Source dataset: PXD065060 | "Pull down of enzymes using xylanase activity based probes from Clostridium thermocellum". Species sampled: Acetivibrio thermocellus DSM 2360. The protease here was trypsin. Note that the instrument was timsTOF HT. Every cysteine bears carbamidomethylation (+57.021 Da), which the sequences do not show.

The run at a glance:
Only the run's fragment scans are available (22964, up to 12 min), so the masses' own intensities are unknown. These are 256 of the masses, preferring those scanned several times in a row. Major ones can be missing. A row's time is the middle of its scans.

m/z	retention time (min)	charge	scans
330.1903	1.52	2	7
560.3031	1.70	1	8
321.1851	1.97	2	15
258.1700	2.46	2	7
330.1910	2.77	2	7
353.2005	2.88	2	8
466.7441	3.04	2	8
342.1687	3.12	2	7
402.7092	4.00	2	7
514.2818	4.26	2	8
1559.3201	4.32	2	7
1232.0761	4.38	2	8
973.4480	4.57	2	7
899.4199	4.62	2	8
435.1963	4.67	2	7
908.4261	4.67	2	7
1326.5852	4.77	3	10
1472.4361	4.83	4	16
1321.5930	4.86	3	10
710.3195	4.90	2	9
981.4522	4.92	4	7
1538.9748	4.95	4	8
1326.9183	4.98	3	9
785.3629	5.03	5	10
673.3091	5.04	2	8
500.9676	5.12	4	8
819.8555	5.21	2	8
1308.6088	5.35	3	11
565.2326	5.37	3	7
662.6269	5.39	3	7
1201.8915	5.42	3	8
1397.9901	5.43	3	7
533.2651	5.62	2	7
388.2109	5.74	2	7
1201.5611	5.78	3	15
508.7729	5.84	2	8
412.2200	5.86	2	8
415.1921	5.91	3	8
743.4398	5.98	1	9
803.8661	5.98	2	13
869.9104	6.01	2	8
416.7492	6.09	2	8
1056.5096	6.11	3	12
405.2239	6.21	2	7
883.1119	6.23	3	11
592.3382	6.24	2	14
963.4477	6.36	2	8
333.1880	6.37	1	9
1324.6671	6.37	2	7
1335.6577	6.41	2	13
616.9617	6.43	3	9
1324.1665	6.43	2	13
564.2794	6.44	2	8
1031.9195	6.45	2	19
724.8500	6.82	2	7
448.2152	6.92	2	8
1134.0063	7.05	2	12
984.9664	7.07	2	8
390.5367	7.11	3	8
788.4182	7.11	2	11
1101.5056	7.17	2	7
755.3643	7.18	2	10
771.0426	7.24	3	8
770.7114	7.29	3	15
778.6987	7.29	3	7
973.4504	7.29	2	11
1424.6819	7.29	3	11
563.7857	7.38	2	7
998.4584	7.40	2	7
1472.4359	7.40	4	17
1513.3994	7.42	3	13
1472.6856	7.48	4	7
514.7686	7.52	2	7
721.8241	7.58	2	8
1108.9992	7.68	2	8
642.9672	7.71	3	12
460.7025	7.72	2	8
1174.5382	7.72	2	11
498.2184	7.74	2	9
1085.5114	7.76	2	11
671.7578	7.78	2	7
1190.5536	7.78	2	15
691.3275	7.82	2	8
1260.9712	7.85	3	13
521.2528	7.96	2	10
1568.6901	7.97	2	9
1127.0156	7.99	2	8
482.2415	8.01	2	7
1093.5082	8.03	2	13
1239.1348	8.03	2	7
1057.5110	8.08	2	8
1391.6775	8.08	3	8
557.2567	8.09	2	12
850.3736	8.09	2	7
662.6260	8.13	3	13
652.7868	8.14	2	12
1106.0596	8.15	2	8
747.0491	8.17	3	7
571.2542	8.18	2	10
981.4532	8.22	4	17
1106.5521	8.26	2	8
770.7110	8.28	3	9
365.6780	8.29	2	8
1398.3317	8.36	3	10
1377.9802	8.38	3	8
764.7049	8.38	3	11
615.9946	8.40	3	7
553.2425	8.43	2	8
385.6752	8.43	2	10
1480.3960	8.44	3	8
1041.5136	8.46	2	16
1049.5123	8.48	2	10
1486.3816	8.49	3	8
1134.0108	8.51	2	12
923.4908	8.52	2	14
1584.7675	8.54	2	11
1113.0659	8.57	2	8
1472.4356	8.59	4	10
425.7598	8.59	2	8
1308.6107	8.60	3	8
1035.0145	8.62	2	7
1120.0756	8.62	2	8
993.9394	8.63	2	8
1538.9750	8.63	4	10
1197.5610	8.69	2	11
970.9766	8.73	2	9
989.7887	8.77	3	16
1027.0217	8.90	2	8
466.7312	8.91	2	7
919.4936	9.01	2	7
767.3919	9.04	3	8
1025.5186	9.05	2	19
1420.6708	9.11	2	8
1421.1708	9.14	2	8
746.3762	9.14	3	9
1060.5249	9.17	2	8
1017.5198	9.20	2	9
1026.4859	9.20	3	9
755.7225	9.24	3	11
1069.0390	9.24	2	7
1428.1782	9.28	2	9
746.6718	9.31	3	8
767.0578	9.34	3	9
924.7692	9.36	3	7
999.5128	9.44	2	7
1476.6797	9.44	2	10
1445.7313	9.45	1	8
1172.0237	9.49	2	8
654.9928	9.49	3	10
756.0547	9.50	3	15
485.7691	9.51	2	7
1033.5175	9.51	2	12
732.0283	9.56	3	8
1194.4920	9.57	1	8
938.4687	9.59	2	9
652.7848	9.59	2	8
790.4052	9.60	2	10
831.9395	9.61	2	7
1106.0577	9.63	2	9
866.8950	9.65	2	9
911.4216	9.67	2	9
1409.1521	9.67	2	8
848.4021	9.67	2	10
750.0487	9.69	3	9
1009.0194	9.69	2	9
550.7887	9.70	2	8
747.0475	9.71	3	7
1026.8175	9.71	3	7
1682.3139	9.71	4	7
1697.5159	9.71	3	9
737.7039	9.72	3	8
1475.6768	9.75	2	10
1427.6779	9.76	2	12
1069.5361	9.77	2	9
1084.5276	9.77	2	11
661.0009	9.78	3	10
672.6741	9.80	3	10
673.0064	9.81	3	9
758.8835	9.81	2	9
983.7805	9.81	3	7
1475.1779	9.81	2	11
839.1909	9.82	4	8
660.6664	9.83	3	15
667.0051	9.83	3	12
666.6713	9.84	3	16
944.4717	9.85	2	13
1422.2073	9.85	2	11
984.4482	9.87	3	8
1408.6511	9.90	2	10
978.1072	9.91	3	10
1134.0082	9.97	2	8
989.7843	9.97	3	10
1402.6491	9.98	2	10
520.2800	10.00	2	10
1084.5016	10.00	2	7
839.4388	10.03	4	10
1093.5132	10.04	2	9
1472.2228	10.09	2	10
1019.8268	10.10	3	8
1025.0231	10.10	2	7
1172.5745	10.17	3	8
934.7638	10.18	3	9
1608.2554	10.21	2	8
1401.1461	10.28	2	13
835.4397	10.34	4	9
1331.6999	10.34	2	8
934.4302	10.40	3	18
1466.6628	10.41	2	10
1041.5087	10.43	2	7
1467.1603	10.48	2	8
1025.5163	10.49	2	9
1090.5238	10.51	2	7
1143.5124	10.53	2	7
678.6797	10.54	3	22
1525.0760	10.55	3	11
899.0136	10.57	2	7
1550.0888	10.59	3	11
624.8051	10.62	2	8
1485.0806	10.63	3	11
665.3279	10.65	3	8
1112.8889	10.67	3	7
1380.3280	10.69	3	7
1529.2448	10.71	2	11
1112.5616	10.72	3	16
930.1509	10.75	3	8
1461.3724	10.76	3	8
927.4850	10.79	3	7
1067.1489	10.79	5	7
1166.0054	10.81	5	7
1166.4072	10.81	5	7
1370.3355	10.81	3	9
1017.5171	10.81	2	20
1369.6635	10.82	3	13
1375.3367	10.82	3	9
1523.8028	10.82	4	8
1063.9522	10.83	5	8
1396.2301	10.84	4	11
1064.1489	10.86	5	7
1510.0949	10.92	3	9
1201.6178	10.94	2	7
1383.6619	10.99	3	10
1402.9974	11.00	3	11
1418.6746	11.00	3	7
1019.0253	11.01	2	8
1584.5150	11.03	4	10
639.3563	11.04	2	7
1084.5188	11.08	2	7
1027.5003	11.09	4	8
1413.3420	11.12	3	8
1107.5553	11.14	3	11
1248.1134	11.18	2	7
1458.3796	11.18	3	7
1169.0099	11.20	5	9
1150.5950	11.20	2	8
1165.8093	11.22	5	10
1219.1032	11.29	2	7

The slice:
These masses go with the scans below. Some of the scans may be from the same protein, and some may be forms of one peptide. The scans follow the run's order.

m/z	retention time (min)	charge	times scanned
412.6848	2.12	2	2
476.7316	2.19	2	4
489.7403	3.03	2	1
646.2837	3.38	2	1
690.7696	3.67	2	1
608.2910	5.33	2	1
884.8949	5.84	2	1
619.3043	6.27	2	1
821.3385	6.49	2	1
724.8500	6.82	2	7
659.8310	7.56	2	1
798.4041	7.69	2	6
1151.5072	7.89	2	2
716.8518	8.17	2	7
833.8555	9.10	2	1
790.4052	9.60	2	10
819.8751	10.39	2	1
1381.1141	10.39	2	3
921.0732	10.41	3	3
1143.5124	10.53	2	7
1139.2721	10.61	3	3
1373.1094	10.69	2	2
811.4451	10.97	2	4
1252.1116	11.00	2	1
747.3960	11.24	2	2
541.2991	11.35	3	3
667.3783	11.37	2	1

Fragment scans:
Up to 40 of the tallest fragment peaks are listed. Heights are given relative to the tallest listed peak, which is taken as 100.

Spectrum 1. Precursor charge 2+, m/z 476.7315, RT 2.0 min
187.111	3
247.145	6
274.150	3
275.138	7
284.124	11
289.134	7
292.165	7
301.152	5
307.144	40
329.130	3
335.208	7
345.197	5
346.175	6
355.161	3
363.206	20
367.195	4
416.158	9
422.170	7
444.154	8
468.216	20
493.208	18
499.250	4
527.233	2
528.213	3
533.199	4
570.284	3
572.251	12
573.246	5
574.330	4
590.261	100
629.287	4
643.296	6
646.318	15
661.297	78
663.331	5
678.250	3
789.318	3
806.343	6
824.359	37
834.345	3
Marked peaks: [(307.14, "y2 +CK"), (422.17, "y3 +D"), (493.21, "y4 +A"), (590.26, "y5 +P"), (661.30, "y6 +A"), (824.36, "y7 +Y"), (292.17, "b2 +KY"), (363.21, "b3 +A"), (646.32, "b6 +PAD"), (806.34, "b7 +C"), (289.13, "y2-H2O"), (572.25, "y5-H2O"), (275.14, "b2-NH3"), (345.20, "b3-H2O"), (346.18, "b3-NH3"), (629.29, "b6-NH3"), (789.32, "b7-NH3"), (335.21, "a3"), (468.22, "p-NH3++"), (284.12, "internal PAD"), (355.16, "internal APAD"), (444.15, "internal PADC")]
Suggested sequence: KYAPADCK, near certain, 99%
Source protein: Beta-xylanase (Cthe_1838, A3DGI0)

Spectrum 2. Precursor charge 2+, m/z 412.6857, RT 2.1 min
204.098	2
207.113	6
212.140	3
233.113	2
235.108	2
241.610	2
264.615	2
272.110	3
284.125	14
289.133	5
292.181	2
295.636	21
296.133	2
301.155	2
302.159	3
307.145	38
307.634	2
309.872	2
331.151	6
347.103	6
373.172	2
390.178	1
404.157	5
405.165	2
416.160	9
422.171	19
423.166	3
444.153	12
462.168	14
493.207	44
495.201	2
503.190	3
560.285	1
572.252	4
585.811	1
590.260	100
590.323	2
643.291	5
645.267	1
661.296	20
Against scan 1, the neutral mass is about 128.09 Da lighter. Recurring here: that scan's y2, y3, y4, y5 and y6. Moved by the same mass: that scan's b3 to 235.11 (b2 here).
Marked peaks: [(307.15, "y2 +CK"), (422.17, "y3 +D"), (493.21, "y4 +A"), (590.26, "y5 +P"), (295.64, "y5++"), (661.30, "y6 +A"), (331.15, "y6++"), (235.11, "b2 +YA"), (289.13, "y2-H2O"), (404.16, "y3-H2O"), (572.25, "y5-H2O"), (643.29, "y6-H2O"), (207.11, "a2"), (284.13, "internal PAD"), (347.10, "internal ADC"), (444.15, "internal PADC")]
Suggested sequence: YAPADCK, near certain, 99%
Source protein: Beta-xylanase (Cthe_1838, A3DGI0)

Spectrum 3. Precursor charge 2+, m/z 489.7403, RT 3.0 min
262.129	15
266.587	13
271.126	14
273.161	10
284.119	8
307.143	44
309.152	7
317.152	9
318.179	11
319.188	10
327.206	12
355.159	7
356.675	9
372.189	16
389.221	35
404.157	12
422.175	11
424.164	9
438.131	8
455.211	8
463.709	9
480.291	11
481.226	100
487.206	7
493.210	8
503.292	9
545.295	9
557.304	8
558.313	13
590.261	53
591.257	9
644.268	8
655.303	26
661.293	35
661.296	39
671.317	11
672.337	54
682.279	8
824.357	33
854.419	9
Against scan 1, the neutral mass is about 26.02 Da heavier. Recurring here: that scan's y2, y3, y4, y5, y6 and y7. Moved by the same mass: that scan's b2 to 318.18, b3 to 389.22, b6 to 672.34.
Marked peaks: [(307.14, "y2 +CK"), (422.18, "y3 +D"), (493.21, "y4 +A"), (590.26, "y5 +P"), (661.30, "y6 +A"), (824.36, "y7 +Y"), (318.18, "b2 +(+26)-KY"), (389.22, "b3 +A"), (557.30, "b5 +PA"), (672.34, "b6 +D"), (404.16, "y3-H2O"), (644.27, "y6-NH3"), (372.19, "b3-NH3"), (655.30, "b6-NH3"), (481.23, "p-NH3++"), (355.16, "internal APAD")]
Suggested sequence: (+26)-KYAPADCK, very likely, 90%
Source protein: Beta-xylanase (Cthe_1838, A3DGI0)

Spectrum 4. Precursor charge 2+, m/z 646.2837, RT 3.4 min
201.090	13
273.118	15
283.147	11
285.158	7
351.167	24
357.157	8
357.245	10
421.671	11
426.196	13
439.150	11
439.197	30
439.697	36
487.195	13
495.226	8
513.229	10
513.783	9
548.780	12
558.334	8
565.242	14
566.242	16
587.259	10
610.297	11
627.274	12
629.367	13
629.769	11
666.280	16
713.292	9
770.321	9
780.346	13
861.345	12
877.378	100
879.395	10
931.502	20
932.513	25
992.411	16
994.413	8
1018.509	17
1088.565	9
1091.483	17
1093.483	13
Marked peaks: [(565.24, "y5"), (666.28, "y6 +T"), (780.35, "y7 +N"), (877.38, "y8 +P"), (439.20, "y8++"), (992.41, "y9 +D"), (1091.48, "y10 +V"), (201.09, "b2 +EA"), (426.20, "internal VDPN")]
Suggested sequence: EAVDPNTSDGMR, near certain, 99%
Source protein: Beta-xylanase (Cthe_1838, A3DGI0)

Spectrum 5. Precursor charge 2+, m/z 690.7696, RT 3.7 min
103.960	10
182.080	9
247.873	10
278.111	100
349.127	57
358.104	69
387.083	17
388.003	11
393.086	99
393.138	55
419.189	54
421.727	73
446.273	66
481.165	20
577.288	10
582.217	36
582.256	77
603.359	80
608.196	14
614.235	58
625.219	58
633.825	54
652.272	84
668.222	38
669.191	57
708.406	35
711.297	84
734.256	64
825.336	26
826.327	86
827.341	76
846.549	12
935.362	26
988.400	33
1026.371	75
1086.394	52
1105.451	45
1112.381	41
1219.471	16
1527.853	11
Marked peaks: [(419.19, "y3 +EDR"), (582.26, "y4 +Y"), (711.30, "y5 +E"), (825.34, "y6 +N"), (988.40, "y7 +Y"), (278.11, "b2 +YN"), (393.14, "b3 +D"), (1086.39, "y8-NH3")]
Suggested sequence: YNDYNEYEDR, near certain, 99%
Source protein: Beta-xylanase (Cthe_1838, A3DGI0)

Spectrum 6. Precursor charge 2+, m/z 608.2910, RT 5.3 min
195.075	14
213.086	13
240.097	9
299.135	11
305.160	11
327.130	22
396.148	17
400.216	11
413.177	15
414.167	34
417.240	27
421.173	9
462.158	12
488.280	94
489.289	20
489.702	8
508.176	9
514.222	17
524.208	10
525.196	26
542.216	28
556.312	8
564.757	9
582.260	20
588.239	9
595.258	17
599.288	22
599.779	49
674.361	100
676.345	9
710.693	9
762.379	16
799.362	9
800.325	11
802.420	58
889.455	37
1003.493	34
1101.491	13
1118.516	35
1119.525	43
Marked peaks: [(417.24, "y3 +LER"), (488.28, "y4 +A"), (674.36, "y5 +W"), (802.42, "y6 +Q"), (889.46, "y7 +S"), (1003.49, "y8 +N"), (1118.52, "y9 +D"), (213.09, "b2 +PD"), (327.13, "b3 +N"), (414.17, "b4 +S"), (542.22, "b5 +Q"), (400.22, "y3-NH3"), (1101.49, "y9-NH3"), (195.08, "b2-H2O"), (396.15, "b4-H2O"), (524.21, "b5-H2O"), (525.20, "b5-NH3"), (299.14, "a3"), (514.22, "a5"), (599.29, "p-H2O++"), (599.78, "p-NH3++"), (1119.53, "y9 13C")]
Suggested sequence: PDNSQWALER, near certain, 99%
Source protein: Beta-xylanase (Cthe_1838, A3DGI0)

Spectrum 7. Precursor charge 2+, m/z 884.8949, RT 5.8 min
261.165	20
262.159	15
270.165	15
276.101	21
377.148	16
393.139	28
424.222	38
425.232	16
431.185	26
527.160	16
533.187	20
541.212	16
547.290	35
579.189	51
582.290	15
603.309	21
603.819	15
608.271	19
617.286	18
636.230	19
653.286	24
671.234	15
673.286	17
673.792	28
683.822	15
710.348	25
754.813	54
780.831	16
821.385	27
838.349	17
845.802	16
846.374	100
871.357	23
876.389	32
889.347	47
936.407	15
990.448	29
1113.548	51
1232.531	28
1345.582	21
Marked peaks: [(547.29, "y4"), (710.35, "y5 +Y"), (1345.58, "y10"), (673.29, "y10++"), (754.81, "y11++ +Y"), (424.22, "b3 +LFY"), (653.29, "b5 +ND"), (821.39, "y6-H2O"), (936.41, "y7-NH3"), (876.39, "p-NH3++"), (393.14, "internal YND"), (673.79, "y10++ 13C")]
Suggested sequence: LFYNDYNEYEDRK, very likely, 90%
Source protein: Beta-xylanase (Cthe_1838, A3DGI0)

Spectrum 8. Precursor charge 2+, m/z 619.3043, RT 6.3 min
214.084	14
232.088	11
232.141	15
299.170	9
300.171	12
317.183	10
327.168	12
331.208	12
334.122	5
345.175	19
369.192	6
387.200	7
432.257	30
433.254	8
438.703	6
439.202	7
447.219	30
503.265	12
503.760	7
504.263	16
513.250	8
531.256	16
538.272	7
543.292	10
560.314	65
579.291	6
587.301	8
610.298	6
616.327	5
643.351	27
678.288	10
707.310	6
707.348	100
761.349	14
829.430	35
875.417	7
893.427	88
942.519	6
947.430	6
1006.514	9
Marked peaks: [(232.14, "y2 +GR"), (331.21, "y3 +V"), (432.26, "y4 +T"), (560.31, "y5 +Q"), (707.35, "y6 +M(ox)"), (893.43, "y7 +W"), (447.22, "y7++"), (1006.51, "y8 +L"), (503.76, "y8++"), (232.09, "b3 +GSS"), (345.18, "b4 +L"), (531.26, "b5 +W"), (678.29, "b6 +M(ox)"), (543.29, "y5-NH3"), (643.35, "y6-CH4SO"), (829.43, "y7-CH4SO"), (875.42, "y7-H2O"), (438.70, "y7-NH3++"), (942.52, "y8-CH4SO"), (538.27, "y9-H2O++"), (214.08, "b3-H2O"), (327.17, "b4-H2O"), (513.25, "b5-H2O"), (317.18, "a4"), (587.30, "p-CH4SO++"), (610.30, "p-H2O++"), (300.17, "internal LW"), (334.12, "internal WM(ox)"), (369.19, "internal SLW-H2O"), (387.20, "internal SLW")]
Suggested sequence: GSSLWM(ox)QTVGR, near certain, 99%
Source protein: Beta-xylanase (Cthe_1838, A3DGI0)

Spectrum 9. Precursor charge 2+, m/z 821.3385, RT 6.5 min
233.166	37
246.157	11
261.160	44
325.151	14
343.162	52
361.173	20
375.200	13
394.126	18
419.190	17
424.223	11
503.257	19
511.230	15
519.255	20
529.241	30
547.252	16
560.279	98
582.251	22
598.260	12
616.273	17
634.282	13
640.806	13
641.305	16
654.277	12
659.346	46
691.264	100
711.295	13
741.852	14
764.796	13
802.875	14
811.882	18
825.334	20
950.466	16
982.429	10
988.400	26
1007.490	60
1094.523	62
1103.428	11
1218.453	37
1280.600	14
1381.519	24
Compared with scan 7, this peptide measures about 127.11 Da lighter. Shared peaks include scan 7's b3. Moved by the same mass, divided by the ion's charge: that scan's y10 to 1218.45 (y9 here), y11++ to 691.26 (y10++ here).
Marked peaks: [(419.19, "y3 +EDR"), (582.25, "y4 +Y"), (711.30, "y5 +E"), (825.33, "y6 +N"), (988.40, "y7 +Y"), (1103.43, "y8 +D"), (1218.45, "y9 +N(deam)"), (1381.52, "y10 +Y"), (691.26, "y10++"), (764.80, "y11++ +F"), (261.16, "b2 +LF"), (424.22, "b3 +Y"), (654.28, "b5 +N(deam)D"), (233.17, "a2"), (394.13, "internal YN(deam)D")]
Suggested sequence: LFYN(deam)DYNEYEDR, near certain, 99%
Source protein: Beta-xylanase (Cthe_1838, A3DGI0)

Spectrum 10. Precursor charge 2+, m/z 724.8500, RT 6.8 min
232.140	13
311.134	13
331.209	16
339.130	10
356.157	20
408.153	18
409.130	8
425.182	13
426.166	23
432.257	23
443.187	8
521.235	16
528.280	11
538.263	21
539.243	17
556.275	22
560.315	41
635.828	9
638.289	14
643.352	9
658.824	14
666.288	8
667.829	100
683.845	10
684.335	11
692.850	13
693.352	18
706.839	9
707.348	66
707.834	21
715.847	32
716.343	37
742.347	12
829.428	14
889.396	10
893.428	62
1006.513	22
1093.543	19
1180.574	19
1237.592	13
Relative to scan 8, the neutral mass is about 211.09 Da heavier. Shared peaks include that scan's y2, y3, y4, y5, y6, y7 and y8. Shifted by that mass: scan 8's b3 to 443.19 (b5 here), b4 to 556.28 (b6 here), b5 to 742.35 (b7 here), b6 to 889.40 (b8 here).
Marked peaks: [(232.14, "y2 +GR"), (331.21, "y3 +V"), (432.26, "y4 +T"), (560.32, "y5 +Q"), (707.35, "y6 +M(ox)"), (893.43, "y7 +W"), (1006.51, "y8 +L"), (1093.54, "y9 +S"), (1180.57, "y10 +S"), (1237.59, "y11 +G"), (667.83, "y12++ +P"), (356.16, "b4"), (443.19, "b5 +S"), (556.28, "b6 +L"), (742.35, "b7 +W"), (889.40, "b8 +M(ox)"), (643.35, "y6-CH4SO"), (829.43, "y7-CH4SO"), (635.83, "y12-CH4SO++"), (658.82, "y12-H2O++"), (339.13, "b4-NH3"), (425.18, "b5-H2O"), (426.17, "b5-NH3"), (538.26, "b6-H2O"), (539.24, "b6-NH3"), (528.28, "a6"), (692.85, "p-CH4SO++"), (715.85, "p-H2O++"), (716.34, "p-NH3++"), (693.35, "p-CH4SO++ 13C")]
Suggested sequence: NPGSSLWM(ox)QTVGR, near certain, 99%
Source protein: Beta-xylanase (Cthe_1838, A3DGI0)

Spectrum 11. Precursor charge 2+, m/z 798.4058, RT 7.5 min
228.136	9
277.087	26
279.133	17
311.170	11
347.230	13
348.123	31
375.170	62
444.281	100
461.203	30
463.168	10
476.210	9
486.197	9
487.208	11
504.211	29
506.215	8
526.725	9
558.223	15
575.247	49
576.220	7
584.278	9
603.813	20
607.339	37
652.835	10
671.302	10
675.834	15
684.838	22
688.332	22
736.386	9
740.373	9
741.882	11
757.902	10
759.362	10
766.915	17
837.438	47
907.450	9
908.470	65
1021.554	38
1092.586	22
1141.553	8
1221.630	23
Marked peaks: [(347.23, "y3 +TVK"), (444.28, "y4 +P"), (607.34, "y5 +Y"), (736.39, "y6 +E"), (837.44, "y7 +T"), (908.47, "y8 +A"), (1021.55, "y9 +L"), (1092.59, "y10 +A"), (1221.63, "y11 +E"), (684.84, "y12++ +M(ox)"), (228.14, "b2 +NL"), (375.17, "b3 +M(ox)"), (504.21, "b4 +E"), (575.25, "b5 +A"), (688.33, "b6 +L"), (759.36, "b7 +A"), (652.84, "y12-CH4SO++"), (675.83, "y12-H2O++"), (311.17, "b3-CH4SO"), (486.20, "b4-H2O"), (558.22, "b5-NH3"), (671.30, "b6-NH3"), (277.09, "internal M(ox)E"), (348.12, "internal M(ox)EA"), (461.20, "internal LM(ox)EA")]
Suggested sequence: NLM(ox)EALATEYPTVK, near certain, 99%
Source protein: Beta-xylanase (Cthe_1838, A3DGI0)

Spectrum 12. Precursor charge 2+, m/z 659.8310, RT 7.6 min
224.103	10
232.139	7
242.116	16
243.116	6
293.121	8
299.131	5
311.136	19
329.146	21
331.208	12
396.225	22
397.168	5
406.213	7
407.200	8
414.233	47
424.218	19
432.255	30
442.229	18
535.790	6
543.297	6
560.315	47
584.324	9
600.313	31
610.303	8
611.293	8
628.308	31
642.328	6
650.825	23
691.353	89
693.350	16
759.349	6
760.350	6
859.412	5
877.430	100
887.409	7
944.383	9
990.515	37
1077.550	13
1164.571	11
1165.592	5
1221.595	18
Relative to scan 8, this peptide measures about 81.05 Da heavier. The peaks in common include scan 8's y2, y3, y4 and y5. Moved by the same mass: that scan's b6 to 759.35 (b7 here).
Marked peaks: [(232.14, "y2 +GR"), (331.21, "y3 +V"), (432.26, "y4 +T"), (560.32, "y5 +Q"), (691.35, "y6 +M"), (877.43, "y7 +W"), (990.52, "y8 +L"), (1077.55, "y9 +S"), (1164.57, "y10 +S"), (1221.60, "y11 +G"), (242.12, "b3 +PGS"), (329.15, "b4 +S"), (442.23, "b5 +L"), (628.31, "b6 +W"), (759.35, "b7 +M"), (887.41, "b8 +Q"), (859.41, "y7-H2O"), (224.10, "b3-H2O"), (311.14, "b4-H2O"), (424.22, "b5-H2O"), (610.30, "b6-H2O"), (414.23, "a5"), (600.31, "a6"), (650.83, "p-H2O++")]
Suggested sequence: PGSSLWMQTVGR, near certain, 99%
Source protein: Beta-xylanase (Cthe_1838, A3DGI0)

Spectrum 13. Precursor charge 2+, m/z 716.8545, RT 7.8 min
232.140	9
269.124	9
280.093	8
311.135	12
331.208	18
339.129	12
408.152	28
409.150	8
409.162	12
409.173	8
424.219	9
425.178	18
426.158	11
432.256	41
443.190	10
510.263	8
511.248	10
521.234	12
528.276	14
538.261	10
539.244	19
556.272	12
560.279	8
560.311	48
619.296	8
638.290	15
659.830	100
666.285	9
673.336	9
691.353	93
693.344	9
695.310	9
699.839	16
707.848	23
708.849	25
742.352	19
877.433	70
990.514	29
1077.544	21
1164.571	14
Relative to scan 10, the neutral mass is about 15.99 Da lighter. Shared peaks include that scan's b5, b6, b7, y2, y3, y4 and y5. Shifted by that mass: that scan's y6 to 691.35, y7 to 877.43, y8 to 990.51, y9 to 1077.54, y10 to 1164.57.
Marked peaks: [(232.14, "y2 +GR"), (331.21, "y3 +V"), (432.26, "y4 +T"), (560.31, "y5 +Q"), (691.35, "y6 +M"), (877.43, "y7 +W"), (990.51, "y8 +L"), (1077.54, "y9 +S"), (1164.57, "y10 +S"), (659.83, "y12++ +PG"), (269.12, "b3 +NPG"), (443.19, "b5 +SS"), (556.27, "b6 +L"), (742.35, "b7 +W"), (673.34, "y6-H2O"), (339.13, "b4-NH3"), (425.18, "b5-H2O"), (426.16, "b5-NH3"), (538.26, "b6-H2O"), (539.24, "b6-NH3"), (528.28, "a6"), (707.85, "p-H2O++")]
Suggested sequence: NPGSSLWMQTVGR, near certain, 99%
Source protein: Beta-xylanase (Cthe_1838, A3DGI0)

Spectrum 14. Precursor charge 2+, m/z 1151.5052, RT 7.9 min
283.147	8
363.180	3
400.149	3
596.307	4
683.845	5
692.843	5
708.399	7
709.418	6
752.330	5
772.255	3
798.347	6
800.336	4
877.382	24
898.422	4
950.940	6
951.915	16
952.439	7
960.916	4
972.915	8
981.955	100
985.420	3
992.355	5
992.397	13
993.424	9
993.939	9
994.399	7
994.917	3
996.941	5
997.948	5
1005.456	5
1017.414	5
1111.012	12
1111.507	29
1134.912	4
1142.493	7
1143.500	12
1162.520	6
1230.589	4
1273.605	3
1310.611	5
Marked peaks: [(363.18, "y3 +GMR"), (877.38, "y8"), (992.40, "y9 +D"), (1162.52, "y11 +AV"), (960.92, "y17++"), (798.35, "b6"), (1310.61, "b11"), (951.92, "y17-H2O++"), (283.15, "a2"), (1142.49, "p-H2O++")]
Suggested sequence: FYAW(ox)DVVNEAVDPNTSDGMR, long shot, 35%
Source protein: Beta-xylanase (Cthe_1838, A3DGI0), if the peptide is right

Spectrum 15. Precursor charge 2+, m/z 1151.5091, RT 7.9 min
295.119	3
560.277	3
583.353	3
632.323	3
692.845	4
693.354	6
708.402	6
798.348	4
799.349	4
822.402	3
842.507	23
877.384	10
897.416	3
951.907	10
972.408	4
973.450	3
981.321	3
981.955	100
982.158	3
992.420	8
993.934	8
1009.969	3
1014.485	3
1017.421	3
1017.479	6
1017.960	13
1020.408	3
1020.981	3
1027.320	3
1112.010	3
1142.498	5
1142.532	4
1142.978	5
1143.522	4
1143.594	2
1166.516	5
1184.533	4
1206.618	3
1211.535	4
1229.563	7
Marked peaks: [(877.38, "y8"), (992.42, "y9 +D"), (798.35, "b6"), (897.42, "b7 +V"), (1211.54, "b10 +NEA"), (1142.50, "p-H2O++")]
Suggested sequence: FYAW(ox)DVVNEAVDPNTSDGMR, long shot, 35%
Source protein: Beta-xylanase (Cthe_1838, A3DGI0), if the peptide is right

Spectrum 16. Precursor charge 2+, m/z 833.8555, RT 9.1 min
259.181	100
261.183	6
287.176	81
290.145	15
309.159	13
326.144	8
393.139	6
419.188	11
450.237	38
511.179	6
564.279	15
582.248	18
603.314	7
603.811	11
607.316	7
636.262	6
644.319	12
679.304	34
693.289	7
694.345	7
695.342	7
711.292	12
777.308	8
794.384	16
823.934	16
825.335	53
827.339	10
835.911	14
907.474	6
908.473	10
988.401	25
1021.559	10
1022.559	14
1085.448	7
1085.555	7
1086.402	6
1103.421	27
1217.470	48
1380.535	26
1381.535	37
Relative to scan 9, the neutral mass is about 25.03 Da heavier. Shared peaks include scan 9's y3, y4, y5, y6, y7 and y8. Shifted by that mass: scan 9's b5 to 679.30.
Marked peaks: [(290.15, "y2 +DR"), (419.19, "y3 +E"), (582.25, "y4 +Y"), (711.29, "y5 +E"), (825.34, "y6 +N"), (988.40, "y7 +Y"), (1103.42, "y8 +D"), (1217.47, "y9 +N"), (1380.54, "y10 +Y"), (287.18, "b2 +(+26)-LF"), (450.24, "b3 +Y"), (564.28, "b4 +N"), (679.30, "b5 +D"), (1085.45, "b8 +YNE"), (693.29, "y5-H2O"), (1086.40, "y8-NH3"), (259.18, "a2"), (393.14, "internal YND"), (1381.54, "y10 13C")]
Suggested sequence: (+26)-LFYNDYNEYEDR, very likely, 90%
Source protein: Beta-xylanase (Cthe_1838, A3DGI0)

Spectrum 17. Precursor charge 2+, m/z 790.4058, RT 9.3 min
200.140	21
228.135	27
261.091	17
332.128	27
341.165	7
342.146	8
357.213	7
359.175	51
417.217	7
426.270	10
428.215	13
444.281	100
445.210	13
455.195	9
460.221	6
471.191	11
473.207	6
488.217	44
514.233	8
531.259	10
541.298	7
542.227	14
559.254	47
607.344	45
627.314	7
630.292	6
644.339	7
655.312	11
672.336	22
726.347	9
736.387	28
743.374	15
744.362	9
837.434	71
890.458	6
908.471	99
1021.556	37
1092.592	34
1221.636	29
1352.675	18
Against scan 11, the neutral mass is about 16.00 Da lighter. Recurring here: that scan's y4, y5, y6, y7, y8, y9, y10 and y11. Shifted by that mass: scan 11's b3 to 359.18, b4 to 488.22, b5 to 559.25, b6 to 672.34, b7 to 743.37.
Marked peaks: [(444.28, "y4"), (607.34, "y5 +Y"), (736.39, "y6 +E"), (837.43, "y7 +T"), (908.47, "y8 +A"), (1021.56, "y9 +L"), (1092.59, "y10 +A"), (1221.64, "y11 +E"), (1352.68, "y12 +M"), (228.14, "b2 +NL"), (359.18, "b3 +M"), (488.22, "b4 +E"), (559.25, "b5 +A"), (672.34, "b6 +L"), (743.37, "b7 +A"), (426.27, "y4-H2O"), (890.46, "y8-H2O"), (341.17, "b3-H2O"), (342.15, "b3-NH3"), (471.19, "b4-NH3"), (542.23, "b5-NH3"), (655.31, "b6-NH3"), (726.35, "b7-NH3"), (200.14, "a2"), (460.22, "a4"), (531.26, "a5"), (644.34, "a6"), (261.09, "internal ME"), (332.13, "internal MEA"), (357.21, "internal ALAT"), (445.21, "internal LMEA")]
Suggested sequence: NLMEALATEYPTVK, near certain, 99%
Source protein: Beta-xylanase (Cthe_1838, A3DGI0)

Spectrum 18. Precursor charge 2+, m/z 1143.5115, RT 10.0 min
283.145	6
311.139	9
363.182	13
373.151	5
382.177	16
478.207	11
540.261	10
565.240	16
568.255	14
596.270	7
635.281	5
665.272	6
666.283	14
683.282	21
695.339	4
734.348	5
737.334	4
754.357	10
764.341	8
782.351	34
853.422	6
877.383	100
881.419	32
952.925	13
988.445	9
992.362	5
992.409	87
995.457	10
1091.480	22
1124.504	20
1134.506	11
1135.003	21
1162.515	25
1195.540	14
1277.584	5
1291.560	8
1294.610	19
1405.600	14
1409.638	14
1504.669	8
Against scan 4, the neutral mass is about 994.46 Da heavier. The peaks in common include scan 4's y5, y6, y8, y9 and y10. Moved by the same mass: scan 4's b2 to 1195.54 (b10 here).
Marked peaks: [(363.18, "y3 +GMR"), (478.21, "y4 +D"), (565.24, "y5 +S"), (666.28, "y6 +T"), (877.38, "y8 +PN"), (992.41, "y9 +D"), (1091.48, "y10 +V"), (1162.52, "y11 +A"), (1291.56, "y12 +E"), (1405.60, "y13 +N"), (1504.67, "y14 +V"), (952.93, "y17++ +WDV"), (988.45, "y18++ +A"), (311.14, "b2 +FY"), (382.18, "b3 +A"), (568.26, "b4 +W"), (683.28, "b5 +D"), (782.35, "b6 +V"), (881.42, "b7 +V"), (995.46, "b8 +N"), (1124.50, "b9 +E"), (1195.54, "b10 +A"), (1294.61, "b11 +V"), (1409.64, "b12 +D"), (665.27, "b5-H2O"), (764.34, "b6-H2O"), (1277.58, "b11-NH3"), (283.15, "a2"), (540.26, "a4"), (754.36, "a6"), (853.42, "a7"), (1134.51, "p-H2O++"), (1135.00, "p-NH3++"), (373.15, "internal AWD")]
Suggested sequence: FYAWDVVNEAVDPNTSDGMR, near certain, 99%
Source protein: Beta-xylanase (Cthe_1838, A3DGI0)

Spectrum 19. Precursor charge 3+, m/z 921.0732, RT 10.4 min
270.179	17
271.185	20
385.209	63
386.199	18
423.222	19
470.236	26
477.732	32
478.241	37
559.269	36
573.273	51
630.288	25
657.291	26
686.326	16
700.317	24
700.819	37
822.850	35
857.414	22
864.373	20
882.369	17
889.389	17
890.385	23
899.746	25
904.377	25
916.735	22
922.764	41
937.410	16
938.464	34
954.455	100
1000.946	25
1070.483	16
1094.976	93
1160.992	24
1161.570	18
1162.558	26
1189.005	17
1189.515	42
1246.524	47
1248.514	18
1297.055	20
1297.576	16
Marked peaks: [(423.22, "y3 +FEK"), (657.29, "y5 +SM(ox)"), (857.41, "y7 +SI"), (954.46, "y8 +P"), (477.73, "y8++"), (559.27, "y9++ +Y"), (1000.95, "y16++"), (1094.98, "y18++ +GM"), (1189.01, "y20++ +GM"), (1246.52, "y21++ +D"), (864.37, "y22+++ +V"), (270.18, "b3 +GLV"), (385.21, "b4 +D"), (573.27, "b6 +GM"), (630.29, "b7 +G"), (889.39, "b9 +MQ"), (822.85, "b15++"), (904.38, "b16++ +Y"), (1160.99, "b21-H2O++"), (899.75, "p-CH4SO+++"), (1189.52, "y20++ 13C")]
Suggested sequence: GLVDGMGMQSHWVMDYPSISM(ox)FEK, very likely, 90%
Source protein: Beta-xylanase (Cthe_1838, A3DGI0)

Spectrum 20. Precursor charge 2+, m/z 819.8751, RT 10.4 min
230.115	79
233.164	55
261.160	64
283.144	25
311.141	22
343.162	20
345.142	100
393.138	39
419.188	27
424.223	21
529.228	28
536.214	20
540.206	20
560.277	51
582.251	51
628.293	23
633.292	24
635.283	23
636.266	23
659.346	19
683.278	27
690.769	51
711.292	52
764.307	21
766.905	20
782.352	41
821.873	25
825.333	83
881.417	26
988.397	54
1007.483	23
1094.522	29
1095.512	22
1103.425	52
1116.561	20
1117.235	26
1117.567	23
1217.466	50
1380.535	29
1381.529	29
Against scan 18, this peptide measures about 647.27 Da lighter. The peaks in common include that scan's b2, b5, b6 and b7. Moved by the same mass: that scan's y8 to 230.12 (y2 here), y9 to 345.14 (y3 here).
Marked peaks: [(230.12, "y2 +PN"), (345.14, "y3 +D"), (311.14, "b2 +FY"), (683.28, "b5 +AWD"), (782.35, "b6 +V"), (881.42, "b7 +V"), (283.14, "a2"), (343.16, "internal VNE"), (536.21, "internal YAWD")]
Suggested sequence: FYAWDVVNEAVDPN, very likely, 90%
Source protein: Beta-xylanase (Cthe_1838, A3DGI0)

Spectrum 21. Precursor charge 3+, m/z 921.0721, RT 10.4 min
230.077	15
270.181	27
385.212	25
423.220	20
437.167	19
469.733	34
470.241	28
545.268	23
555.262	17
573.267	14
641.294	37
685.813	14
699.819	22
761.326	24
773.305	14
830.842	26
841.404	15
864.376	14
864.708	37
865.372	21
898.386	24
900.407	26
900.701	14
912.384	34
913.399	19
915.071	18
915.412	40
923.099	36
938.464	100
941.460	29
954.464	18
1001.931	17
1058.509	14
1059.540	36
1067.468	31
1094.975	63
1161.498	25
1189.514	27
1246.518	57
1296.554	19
The same precursor as scan 19 and at about the same time. A modification may sit on another residue here, which would move the fragments between the two sites. The peaks in common include scan 19's b3, b4, b6, y3, y18++, y21++ and y22+++.
Marked peaks: [(423.22, "y3 +FEK"), (641.29, "y5 +SM"), (841.40, "y7 +SI"), (938.46, "y8 +P"), (469.73, "y8++"), (1094.98, "y18++"), (1246.52, "y21++ +DGM"), (864.38, "y22+++ +V"), (270.18, "b3 +GLV"), (385.21, "b4 +D"), (573.27, "b6 +GM"), (761.33, "b8 +GM"), (699.82, "b13++"), (830.84, "b15++ +M(ox)D"), (912.38, "b16++ +Y"), (555.26, "b6-H2O"), (1161.50, "b21-NH3++"), (915.07, "p-H2O+++"), (915.41, "p-NH3+++"), (864.71, "y22+++ 13C")]
Suggested sequence: GLVDGMGMQSHWVM(ox)DYPSISMFEK, very likely, 90%
Source protein: Beta-xylanase (Cthe_1838, A3DGI0)

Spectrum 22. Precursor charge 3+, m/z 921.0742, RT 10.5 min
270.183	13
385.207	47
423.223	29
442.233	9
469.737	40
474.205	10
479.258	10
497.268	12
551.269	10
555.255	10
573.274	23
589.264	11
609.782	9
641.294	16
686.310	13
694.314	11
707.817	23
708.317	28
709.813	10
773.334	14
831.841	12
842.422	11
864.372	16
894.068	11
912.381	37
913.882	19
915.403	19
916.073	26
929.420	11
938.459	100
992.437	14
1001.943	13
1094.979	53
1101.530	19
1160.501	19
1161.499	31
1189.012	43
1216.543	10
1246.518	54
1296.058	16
Same precursor as scan 19 and at about the same time. A modification may sit on another residue here, which would move the fragments between the two sites. The peaks in common include scan 19's b3, b4, b6, y3, y18++, y20++, y21++ and y22+++.
Marked peaks: [(423.22, "y3 +FEK"), (641.29, "y5 +SM"), (938.46, "y8 +PSI"), (469.74, "y8++"), (1101.53, "y9 +Y"), (551.27, "y9++"), (1216.54, "y10 +D"), (1094.98, "y18++"), (1160.50, "y19++ +M"), (1189.01, "y20++ +G"), (1246.52, "y21++ +D"), (1296.06, "y22++ +V"), (864.37, "y22+++"), (270.18, "b3 +GLV"), (385.21, "b4 +D"), (442.23, "b5 +G"), (573.27, "b6 +M"), (992.44, "b10"), (707.82, "b13++ +HWV"), (773.33, "b14++ +M"), (912.38, "b16++ +DY"), (555.26, "b6-H2O"), (1161.50, "b21-NH3++"), (915.40, "p-NH3+++"), (708.32, "b13++ 13C")]
Suggested sequence: GLVDGMGM(ox)QSHWVMDYPSISMFEK, likely, 75%; or GLVDGMGMQSHWVM(ox)DYPSISMFEK, long shot, 20%
Source protein: Beta-xylanase (Cthe_1838, A3DGI0)

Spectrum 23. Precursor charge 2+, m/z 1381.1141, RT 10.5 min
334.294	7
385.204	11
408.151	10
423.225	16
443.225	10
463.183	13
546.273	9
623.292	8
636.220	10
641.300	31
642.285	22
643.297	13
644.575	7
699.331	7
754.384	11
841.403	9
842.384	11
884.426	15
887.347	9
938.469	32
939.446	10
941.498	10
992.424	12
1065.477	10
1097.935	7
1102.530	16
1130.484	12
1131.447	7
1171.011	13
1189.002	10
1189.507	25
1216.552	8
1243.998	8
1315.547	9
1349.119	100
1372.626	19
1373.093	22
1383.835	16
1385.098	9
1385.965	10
Marked peaks: [(423.23, "y3 +FEK"), (641.30, "y5 +SM"), (754.38, "y6 +I"), (841.40, "y7 +S"), (938.47, "y8 +P"), (1216.55, "y10 +DY"), (1189.00, "y20++"), (385.20, "b4"), (992.42, "b10"), (1315.55, "b12 +HW"), (623.29, "y5-H2O"), (1065.48, "b11-CH4SO"), (463.18, "internal DYPS"), (1189.51, "y20++ 13C")]
Suggested sequence: GLVDGM(ox)GMQSHWVMDYPSISMFEK, toss-up, 45%; or GLVDGMGM(ox)QSHWVMDYPSISMFEK, toss-up, 40%
Source protein: Beta-xylanase (Cthe_1838, A3DGI0)

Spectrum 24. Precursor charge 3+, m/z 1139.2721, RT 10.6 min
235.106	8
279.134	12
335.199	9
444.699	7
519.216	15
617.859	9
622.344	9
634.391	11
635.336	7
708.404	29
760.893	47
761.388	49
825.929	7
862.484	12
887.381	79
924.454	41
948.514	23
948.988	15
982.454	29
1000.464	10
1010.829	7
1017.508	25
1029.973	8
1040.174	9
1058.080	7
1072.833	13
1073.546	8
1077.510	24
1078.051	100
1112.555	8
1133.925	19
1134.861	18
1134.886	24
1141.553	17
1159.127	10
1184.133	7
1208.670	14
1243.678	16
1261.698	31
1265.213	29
Marked peaks: [(519.22, "y5"), (887.38, "y9"), (1000.46, "y10 +I"), (760.89, "y15++"), (924.45, "y18++ +PTE"), (1078.05, "y21++ +PPL"), (862.48, "b8"), (1261.70, "b12"), (948.51, "b18++"), (1159.13, "b22++"), (1208.67, "b23++ +V"), (1265.21, "b24++ +I"), (982.45, "y10-H2O"), (1243.68, "b12-H2O"), (622.34, "b12-H2O++"), (235.11, "internal YA"), (634.39, "internal PPVQVI"), (635.34, "internal PPLPTE"), (761.39, "y15++ 13C")]
Suggested sequence: AKPAFYAIVNSVPPLPTEPPVQVIPGDVN(deam)GDGR, likely, 80%
Source protein: Beta-xylanase (Cthe_1838, A3DGI0), if the peptide is right

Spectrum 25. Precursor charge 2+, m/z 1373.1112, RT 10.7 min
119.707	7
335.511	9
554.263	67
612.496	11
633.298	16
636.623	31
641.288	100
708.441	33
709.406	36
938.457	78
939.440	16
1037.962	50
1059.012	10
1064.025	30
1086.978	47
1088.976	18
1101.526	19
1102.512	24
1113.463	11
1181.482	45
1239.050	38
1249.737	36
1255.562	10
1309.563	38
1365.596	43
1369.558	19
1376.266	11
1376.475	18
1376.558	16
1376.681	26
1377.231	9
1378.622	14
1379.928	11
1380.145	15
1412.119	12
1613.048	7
Relative to scan 21, the neutral mass is about 15.99 Da lighter. The peaks in common include that scan's y5 and y8. Moved by the same mass, divided by the ion's charge: scan 21's y18++ to 1086.98.
Marked peaks: [(554.26, "y4"), (641.29, "y5 +S"), (938.46, "y8 +PSI"), (1101.53, "y9 +Y"), (1086.98, "y18++"), (1113.46, "b11")]
Suggested sequence: GLVDGMGMQSHWVMDYPSISMFEK, very likely, 90%
Source protein: Beta-xylanase (Cthe_1838, A3DGI0)

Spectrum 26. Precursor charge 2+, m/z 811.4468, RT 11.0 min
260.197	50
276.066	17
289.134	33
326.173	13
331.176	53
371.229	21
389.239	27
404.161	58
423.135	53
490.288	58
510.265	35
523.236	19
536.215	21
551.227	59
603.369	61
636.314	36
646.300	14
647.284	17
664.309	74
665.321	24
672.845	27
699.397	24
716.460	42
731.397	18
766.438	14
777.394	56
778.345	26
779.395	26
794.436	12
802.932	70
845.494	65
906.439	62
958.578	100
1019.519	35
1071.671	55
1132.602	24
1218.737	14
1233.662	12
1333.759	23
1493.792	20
Marked peaks: [(260.20, "y2 +LK"), (389.24, "y3 +E"), (490.29, "y4 +T"), (603.37, "y5 +L"), (716.46, "y6 +I"), (845.49, "y7 +E"), (958.58, "y8 +I"), (1071.67, "y9 +I"), (1218.74, "y10 +F"), (1333.76, "y11 +D"), (1493.79, "y12 +C"), (289.13, "b2 +KC"), (404.16, "b3 +D"), (551.23, "b4 +F"), (664.31, "b5 +I"), (777.39, "b6 +I"), (906.44, "b7 +E"), (1019.52, "b8 +I"), (510.27, "b8++"), (1132.60, "b9 +L"), (1233.66, "b10 +T"), (371.23, "y3-H2O"), (646.30, "b5-H2O"), (647.28, "b5-NH3"), (672.85, "b11-H2O++"), (523.24, "a4"), (636.31, "a5"), (802.93, "p-NH3++"), (276.07, "internal CD"), (423.14, "internal CDF"), (536.22, "internal CDFI")]
Suggested sequence: KCDFIIEILTELK, near certain, 99%
Source protein: Beta-xylanase (Cthe_1838, A3DGI0)

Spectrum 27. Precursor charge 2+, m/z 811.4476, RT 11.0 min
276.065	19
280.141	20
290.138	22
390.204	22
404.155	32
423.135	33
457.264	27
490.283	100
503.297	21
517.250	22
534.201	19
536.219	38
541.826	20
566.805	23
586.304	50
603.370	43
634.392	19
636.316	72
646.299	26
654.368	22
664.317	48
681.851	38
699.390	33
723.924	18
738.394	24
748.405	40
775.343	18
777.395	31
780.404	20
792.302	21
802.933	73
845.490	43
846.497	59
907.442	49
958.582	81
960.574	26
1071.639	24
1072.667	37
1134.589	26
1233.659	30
The same precursor as scan 26 and at about the same time. The peaks in common include that scan's b3, b5, b6, b10, y4, y5, y7 and y8.
Marked peaks: [(490.28, "y4"), (603.37, "y5 +L"), (845.49, "y7 +EI"), (958.58, "y8 +I"), (404.16, "b3 +KCD"), (664.32, "b5 +FI"), (777.40, "b6 +I"), (566.81, "b9++ +EIL"), (1233.66, "b10 +T"), (681.85, "b11++ +E"), (738.39, "b12++ +L"), (534.20, "b4-NH3"), (646.30, "b5-H2O"), (636.32, "a5"), (802.93, "p-NH3++"), (276.07, "internal CD"), (423.14, "internal CDF"), (457.26, "internal EILT"), (536.22, "internal CDFI")]
Suggested sequence: KCDFIIEILTELK, near certain, 99%
Source protein: Beta-xylanase (Cthe_1838, A3DGI0)

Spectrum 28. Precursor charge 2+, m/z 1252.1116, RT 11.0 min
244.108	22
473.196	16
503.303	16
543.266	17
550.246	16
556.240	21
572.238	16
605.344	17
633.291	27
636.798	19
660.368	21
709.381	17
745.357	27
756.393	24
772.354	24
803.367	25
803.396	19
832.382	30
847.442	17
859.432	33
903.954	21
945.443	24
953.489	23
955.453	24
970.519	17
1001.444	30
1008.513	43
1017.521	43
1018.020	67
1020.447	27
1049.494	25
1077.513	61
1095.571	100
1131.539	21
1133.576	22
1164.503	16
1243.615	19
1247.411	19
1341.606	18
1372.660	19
Marked peaks: [(772.35, "y6"), (1095.57, "y9 +PLL"), (1372.66, "y12 +GGY"), (244.11, "b2 +WG"), (745.36, "b7"), (832.38, "b8 +S"), (1131.54, "b10 +WL"), (1243.62, "p-NH3++")]
Suggested sequence: WGITDATSWLGGYPLLFDAEYK, likely, 80%
Source protein: Beta-xylanase (Cthe_1838, A3DGI0), if the peptide is right

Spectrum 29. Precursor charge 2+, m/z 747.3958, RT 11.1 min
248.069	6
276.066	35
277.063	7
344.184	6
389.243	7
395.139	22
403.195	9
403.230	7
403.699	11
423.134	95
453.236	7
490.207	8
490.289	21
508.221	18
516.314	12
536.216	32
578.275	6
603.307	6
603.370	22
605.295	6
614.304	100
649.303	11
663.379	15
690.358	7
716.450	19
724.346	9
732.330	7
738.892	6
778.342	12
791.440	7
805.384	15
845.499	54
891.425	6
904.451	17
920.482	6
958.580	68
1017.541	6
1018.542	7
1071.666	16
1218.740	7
Compared with scan 26, the neutral mass is about 128.10 Da lighter. Shared peaks include that scan's y3, y4, y5, y6, y7, y8, y9 and y10. Shifted by that mass: that scan's b3 to 276.07 (b2 here), b4 to 423.13 (b3 here), b5 to 536.22 (b4 here), b6 to 649.30 (b5 here), b7 to 778.34 (b6 here).
Marked peaks: [(389.24, "y3 +ELK"), (490.29, "y4 +T"), (603.37, "y5 +L"), (716.45, "y6 +I"), (845.50, "y7 +E"), (958.58, "y8 +I"), (1071.67, "y9 +I"), (1218.74, "y10 +F"), (276.07, "b2 +CD"), (423.13, "b3 +F"), (536.22, "b4 +I"), (649.30, "b5 +I"), (778.34, "b6 +E"), (891.43, "b7 +I"), (248.07, "a2"), (395.14, "a3"), (508.22, "a4"), (738.89, "p-NH3++"), (344.18, "internal LTE")]
Suggested sequence: CDFIIEILTELK, near certain, 99%
Source protein: Beta-xylanase (Cthe_1838, A3DGI0)

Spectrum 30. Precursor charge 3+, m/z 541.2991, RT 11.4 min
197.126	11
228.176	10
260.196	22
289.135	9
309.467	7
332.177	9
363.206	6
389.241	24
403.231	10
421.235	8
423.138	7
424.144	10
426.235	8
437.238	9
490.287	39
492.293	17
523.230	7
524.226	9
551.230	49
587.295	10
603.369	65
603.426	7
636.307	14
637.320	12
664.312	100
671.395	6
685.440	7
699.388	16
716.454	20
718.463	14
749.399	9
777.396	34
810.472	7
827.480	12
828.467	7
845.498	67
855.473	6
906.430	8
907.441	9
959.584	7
The same neutral mass as scan 26, at another charge and at about the same time. Recurring here: that scan's b6, b7, y2, y3, y4, y5, y6 and y7.
Marked peaks: [(260.20, "y2 +LK"), (389.24, "y3 +E"), (490.29, "y4 +T"), (603.37, "y5 +L"), (716.45, "y6 +I"), (845.50, "y7 +E"), (289.14, "b2 +KC"), (551.23, "b4 +DF"), (664.31, "b5 +I"), (777.40, "b6 +I"), (906.43, "b7 +E"), (827.48, "y7-H2O"), (828.47, "y7-NH3"), (523.23, "a4"), (749.40, "a6"), (907.44, "b7 13C")]
Suggested sequence: KCDFIIEILTELK, near certain, 99%
Source protein: Beta-xylanase (Cthe_1838, A3DGI0)

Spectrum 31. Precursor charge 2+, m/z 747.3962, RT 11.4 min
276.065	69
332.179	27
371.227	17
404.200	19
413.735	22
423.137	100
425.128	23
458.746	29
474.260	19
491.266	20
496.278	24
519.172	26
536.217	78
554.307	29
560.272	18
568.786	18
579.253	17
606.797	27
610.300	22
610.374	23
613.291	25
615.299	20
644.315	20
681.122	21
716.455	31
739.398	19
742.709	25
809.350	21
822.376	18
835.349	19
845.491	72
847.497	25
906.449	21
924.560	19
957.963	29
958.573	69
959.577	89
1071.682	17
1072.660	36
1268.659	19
The same precursor as scan 29 and at about the same time. Recurring here: that scan's b2, b3, b4, y6, y7, y8 and y9.
Marked peaks: [(716.46, "y6"), (845.49, "y7 +E"), (958.57, "y8 +I"), (1071.68, "y9 +I"), (276.07, "b2 +CD"), (423.14, "b3 +F"), (536.22, "b4 +I"), (371.23, "y3-H2O")]
Suggested sequence: CDFIIEILTELK, very likely, 90%
Source protein: Beta-xylanase (Cthe_1838, A3DGI0)

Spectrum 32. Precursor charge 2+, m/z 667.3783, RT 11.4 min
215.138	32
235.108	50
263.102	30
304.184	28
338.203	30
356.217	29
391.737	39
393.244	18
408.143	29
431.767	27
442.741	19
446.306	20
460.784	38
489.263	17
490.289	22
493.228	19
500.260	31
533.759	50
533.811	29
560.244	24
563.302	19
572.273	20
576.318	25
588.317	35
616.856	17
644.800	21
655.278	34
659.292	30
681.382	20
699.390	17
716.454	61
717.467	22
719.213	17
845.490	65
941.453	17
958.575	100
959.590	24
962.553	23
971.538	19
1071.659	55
Compared with scan 29, the neutral mass is about 160.04 Da lighter. The peaks in common include scan 29's y4, y6, y7, y8 and y9. Shifted by that mass: that scan's b3 to 263.10 (b2 here), b5 to 489.26 (b4 here).
Marked peaks: [(490.29, "y4"), (716.45, "y6 +IL"), (845.49, "y7 +E"), (958.58, "y8 +I"), (1071.66, "y9 +I"), (263.10, "b2 +DF"), (489.26, "b4 +II"), (235.11, "a2"), (338.20, "internal IIE-H2O"), (356.22, "internal IIE")]
Suggested sequence: DFIIEILTELK, near certain, 99%
Source protein: Beta-xylanase (Cthe_1838, A3DGI0)

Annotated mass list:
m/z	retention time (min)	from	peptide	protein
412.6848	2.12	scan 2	YAPADCK	Beta-xylanase (A3DGI0)
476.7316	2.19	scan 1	KYAPADCK	Beta-xylanase (A3DGI0)
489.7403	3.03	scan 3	(+26)-KYAPADCK	Beta-xylanase (A3DGI0)
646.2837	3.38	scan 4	EAVDPNTSDGMR	Beta-xylanase (A3DGI0)
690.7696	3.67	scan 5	YNDYNEYEDR	Beta-xylanase (A3DGI0)
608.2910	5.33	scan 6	PDNSQWALER	Beta-xylanase (A3DGI0)
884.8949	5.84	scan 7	LFYNDYNEYEDRK	Beta-xylanase (A3DGI0)
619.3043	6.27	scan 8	GSSLWM(ox)QTVGR	Beta-xylanase (A3DGI0)
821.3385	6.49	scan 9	LFYN(deam)DYNEYEDR	Beta-xylanase (A3DGI0)
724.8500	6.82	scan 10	NPGSSLWM(ox)QTVGR	Beta-xylanase (A3DGI0)
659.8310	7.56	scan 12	PGSSLWMQTVGR	Beta-xylanase (A3DGI0)
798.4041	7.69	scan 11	NLM(ox)EALATEYPTVK	Beta-xylanase (A3DGI0)
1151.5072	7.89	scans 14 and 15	FYAW(ox)DVVNEAVDPNTSDGMR (only a guess)	Beta-xylanase (A3DGI0), if the peptide is right
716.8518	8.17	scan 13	NPGSSLWMQTVGR	Beta-xylanase (A3DGI0)
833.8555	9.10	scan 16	(+26)-LFYNDYNEYEDR	Beta-xylanase (A3DGI0)
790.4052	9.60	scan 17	NLMEALATEYPTVK	Beta-xylanase (A3DGI0)
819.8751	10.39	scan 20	FYAWDVVNEAVDPN	Beta-xylanase (A3DGI0)
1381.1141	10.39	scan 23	GLVDGM(ox)GMQSHWVMDYPSISMFEK (site uncertain)	Beta-xylanase (A3DGI0)
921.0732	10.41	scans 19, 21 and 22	GLVDGMGMQSHWVMDYPSISM(ox)FEK	Beta-xylanase (A3DGI0)
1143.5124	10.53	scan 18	FYAWDVVNEAVDPNTSDGMR	Beta-xylanase (A3DGI0)
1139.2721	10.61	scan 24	AKPAFYAIVNSVPPLPTEPPVQVIPGDVN(deam)GDGR (uncertain)	Beta-xylanase (A3DGI0), if the peptide is right
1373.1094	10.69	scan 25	GLVDGMGMQSHWVMDYPSISMFEK	Beta-xylanase (A3DGI0)
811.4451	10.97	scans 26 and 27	KCDFIIEILTELK	Beta-xylanase (A3DGI0)
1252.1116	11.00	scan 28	WGITDATSWLGGYPLLFDAEYK (uncertain)	Beta-xylanase (A3DGI0), if the peptide is right
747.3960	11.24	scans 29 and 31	CDFIIEILTELK	Beta-xylanase (A3DGI0)
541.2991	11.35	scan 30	KCDFIIEILTELK	Beta-xylanase (A3DGI0)
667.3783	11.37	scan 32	DFIIEILTELK	Beta-xylanase (A3DGI0)

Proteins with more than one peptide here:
- Scans 1, 2, 3, 4, 5, 6, 7, 8, 9, 10, 11, 12, 13, 16, 17, 18, 19, 20, 21, 22, 23, 25, 26, 27, 29, 30, 31 and 32: 17 peptides of Beta-xylanase (Cthe_1838, A3DGI0). These scans cover residues 330-363, 371-383, 395-427, 430-453 and 475-484 of its 619 residues. Scans 14, 15, 24 and 28 may belong here too.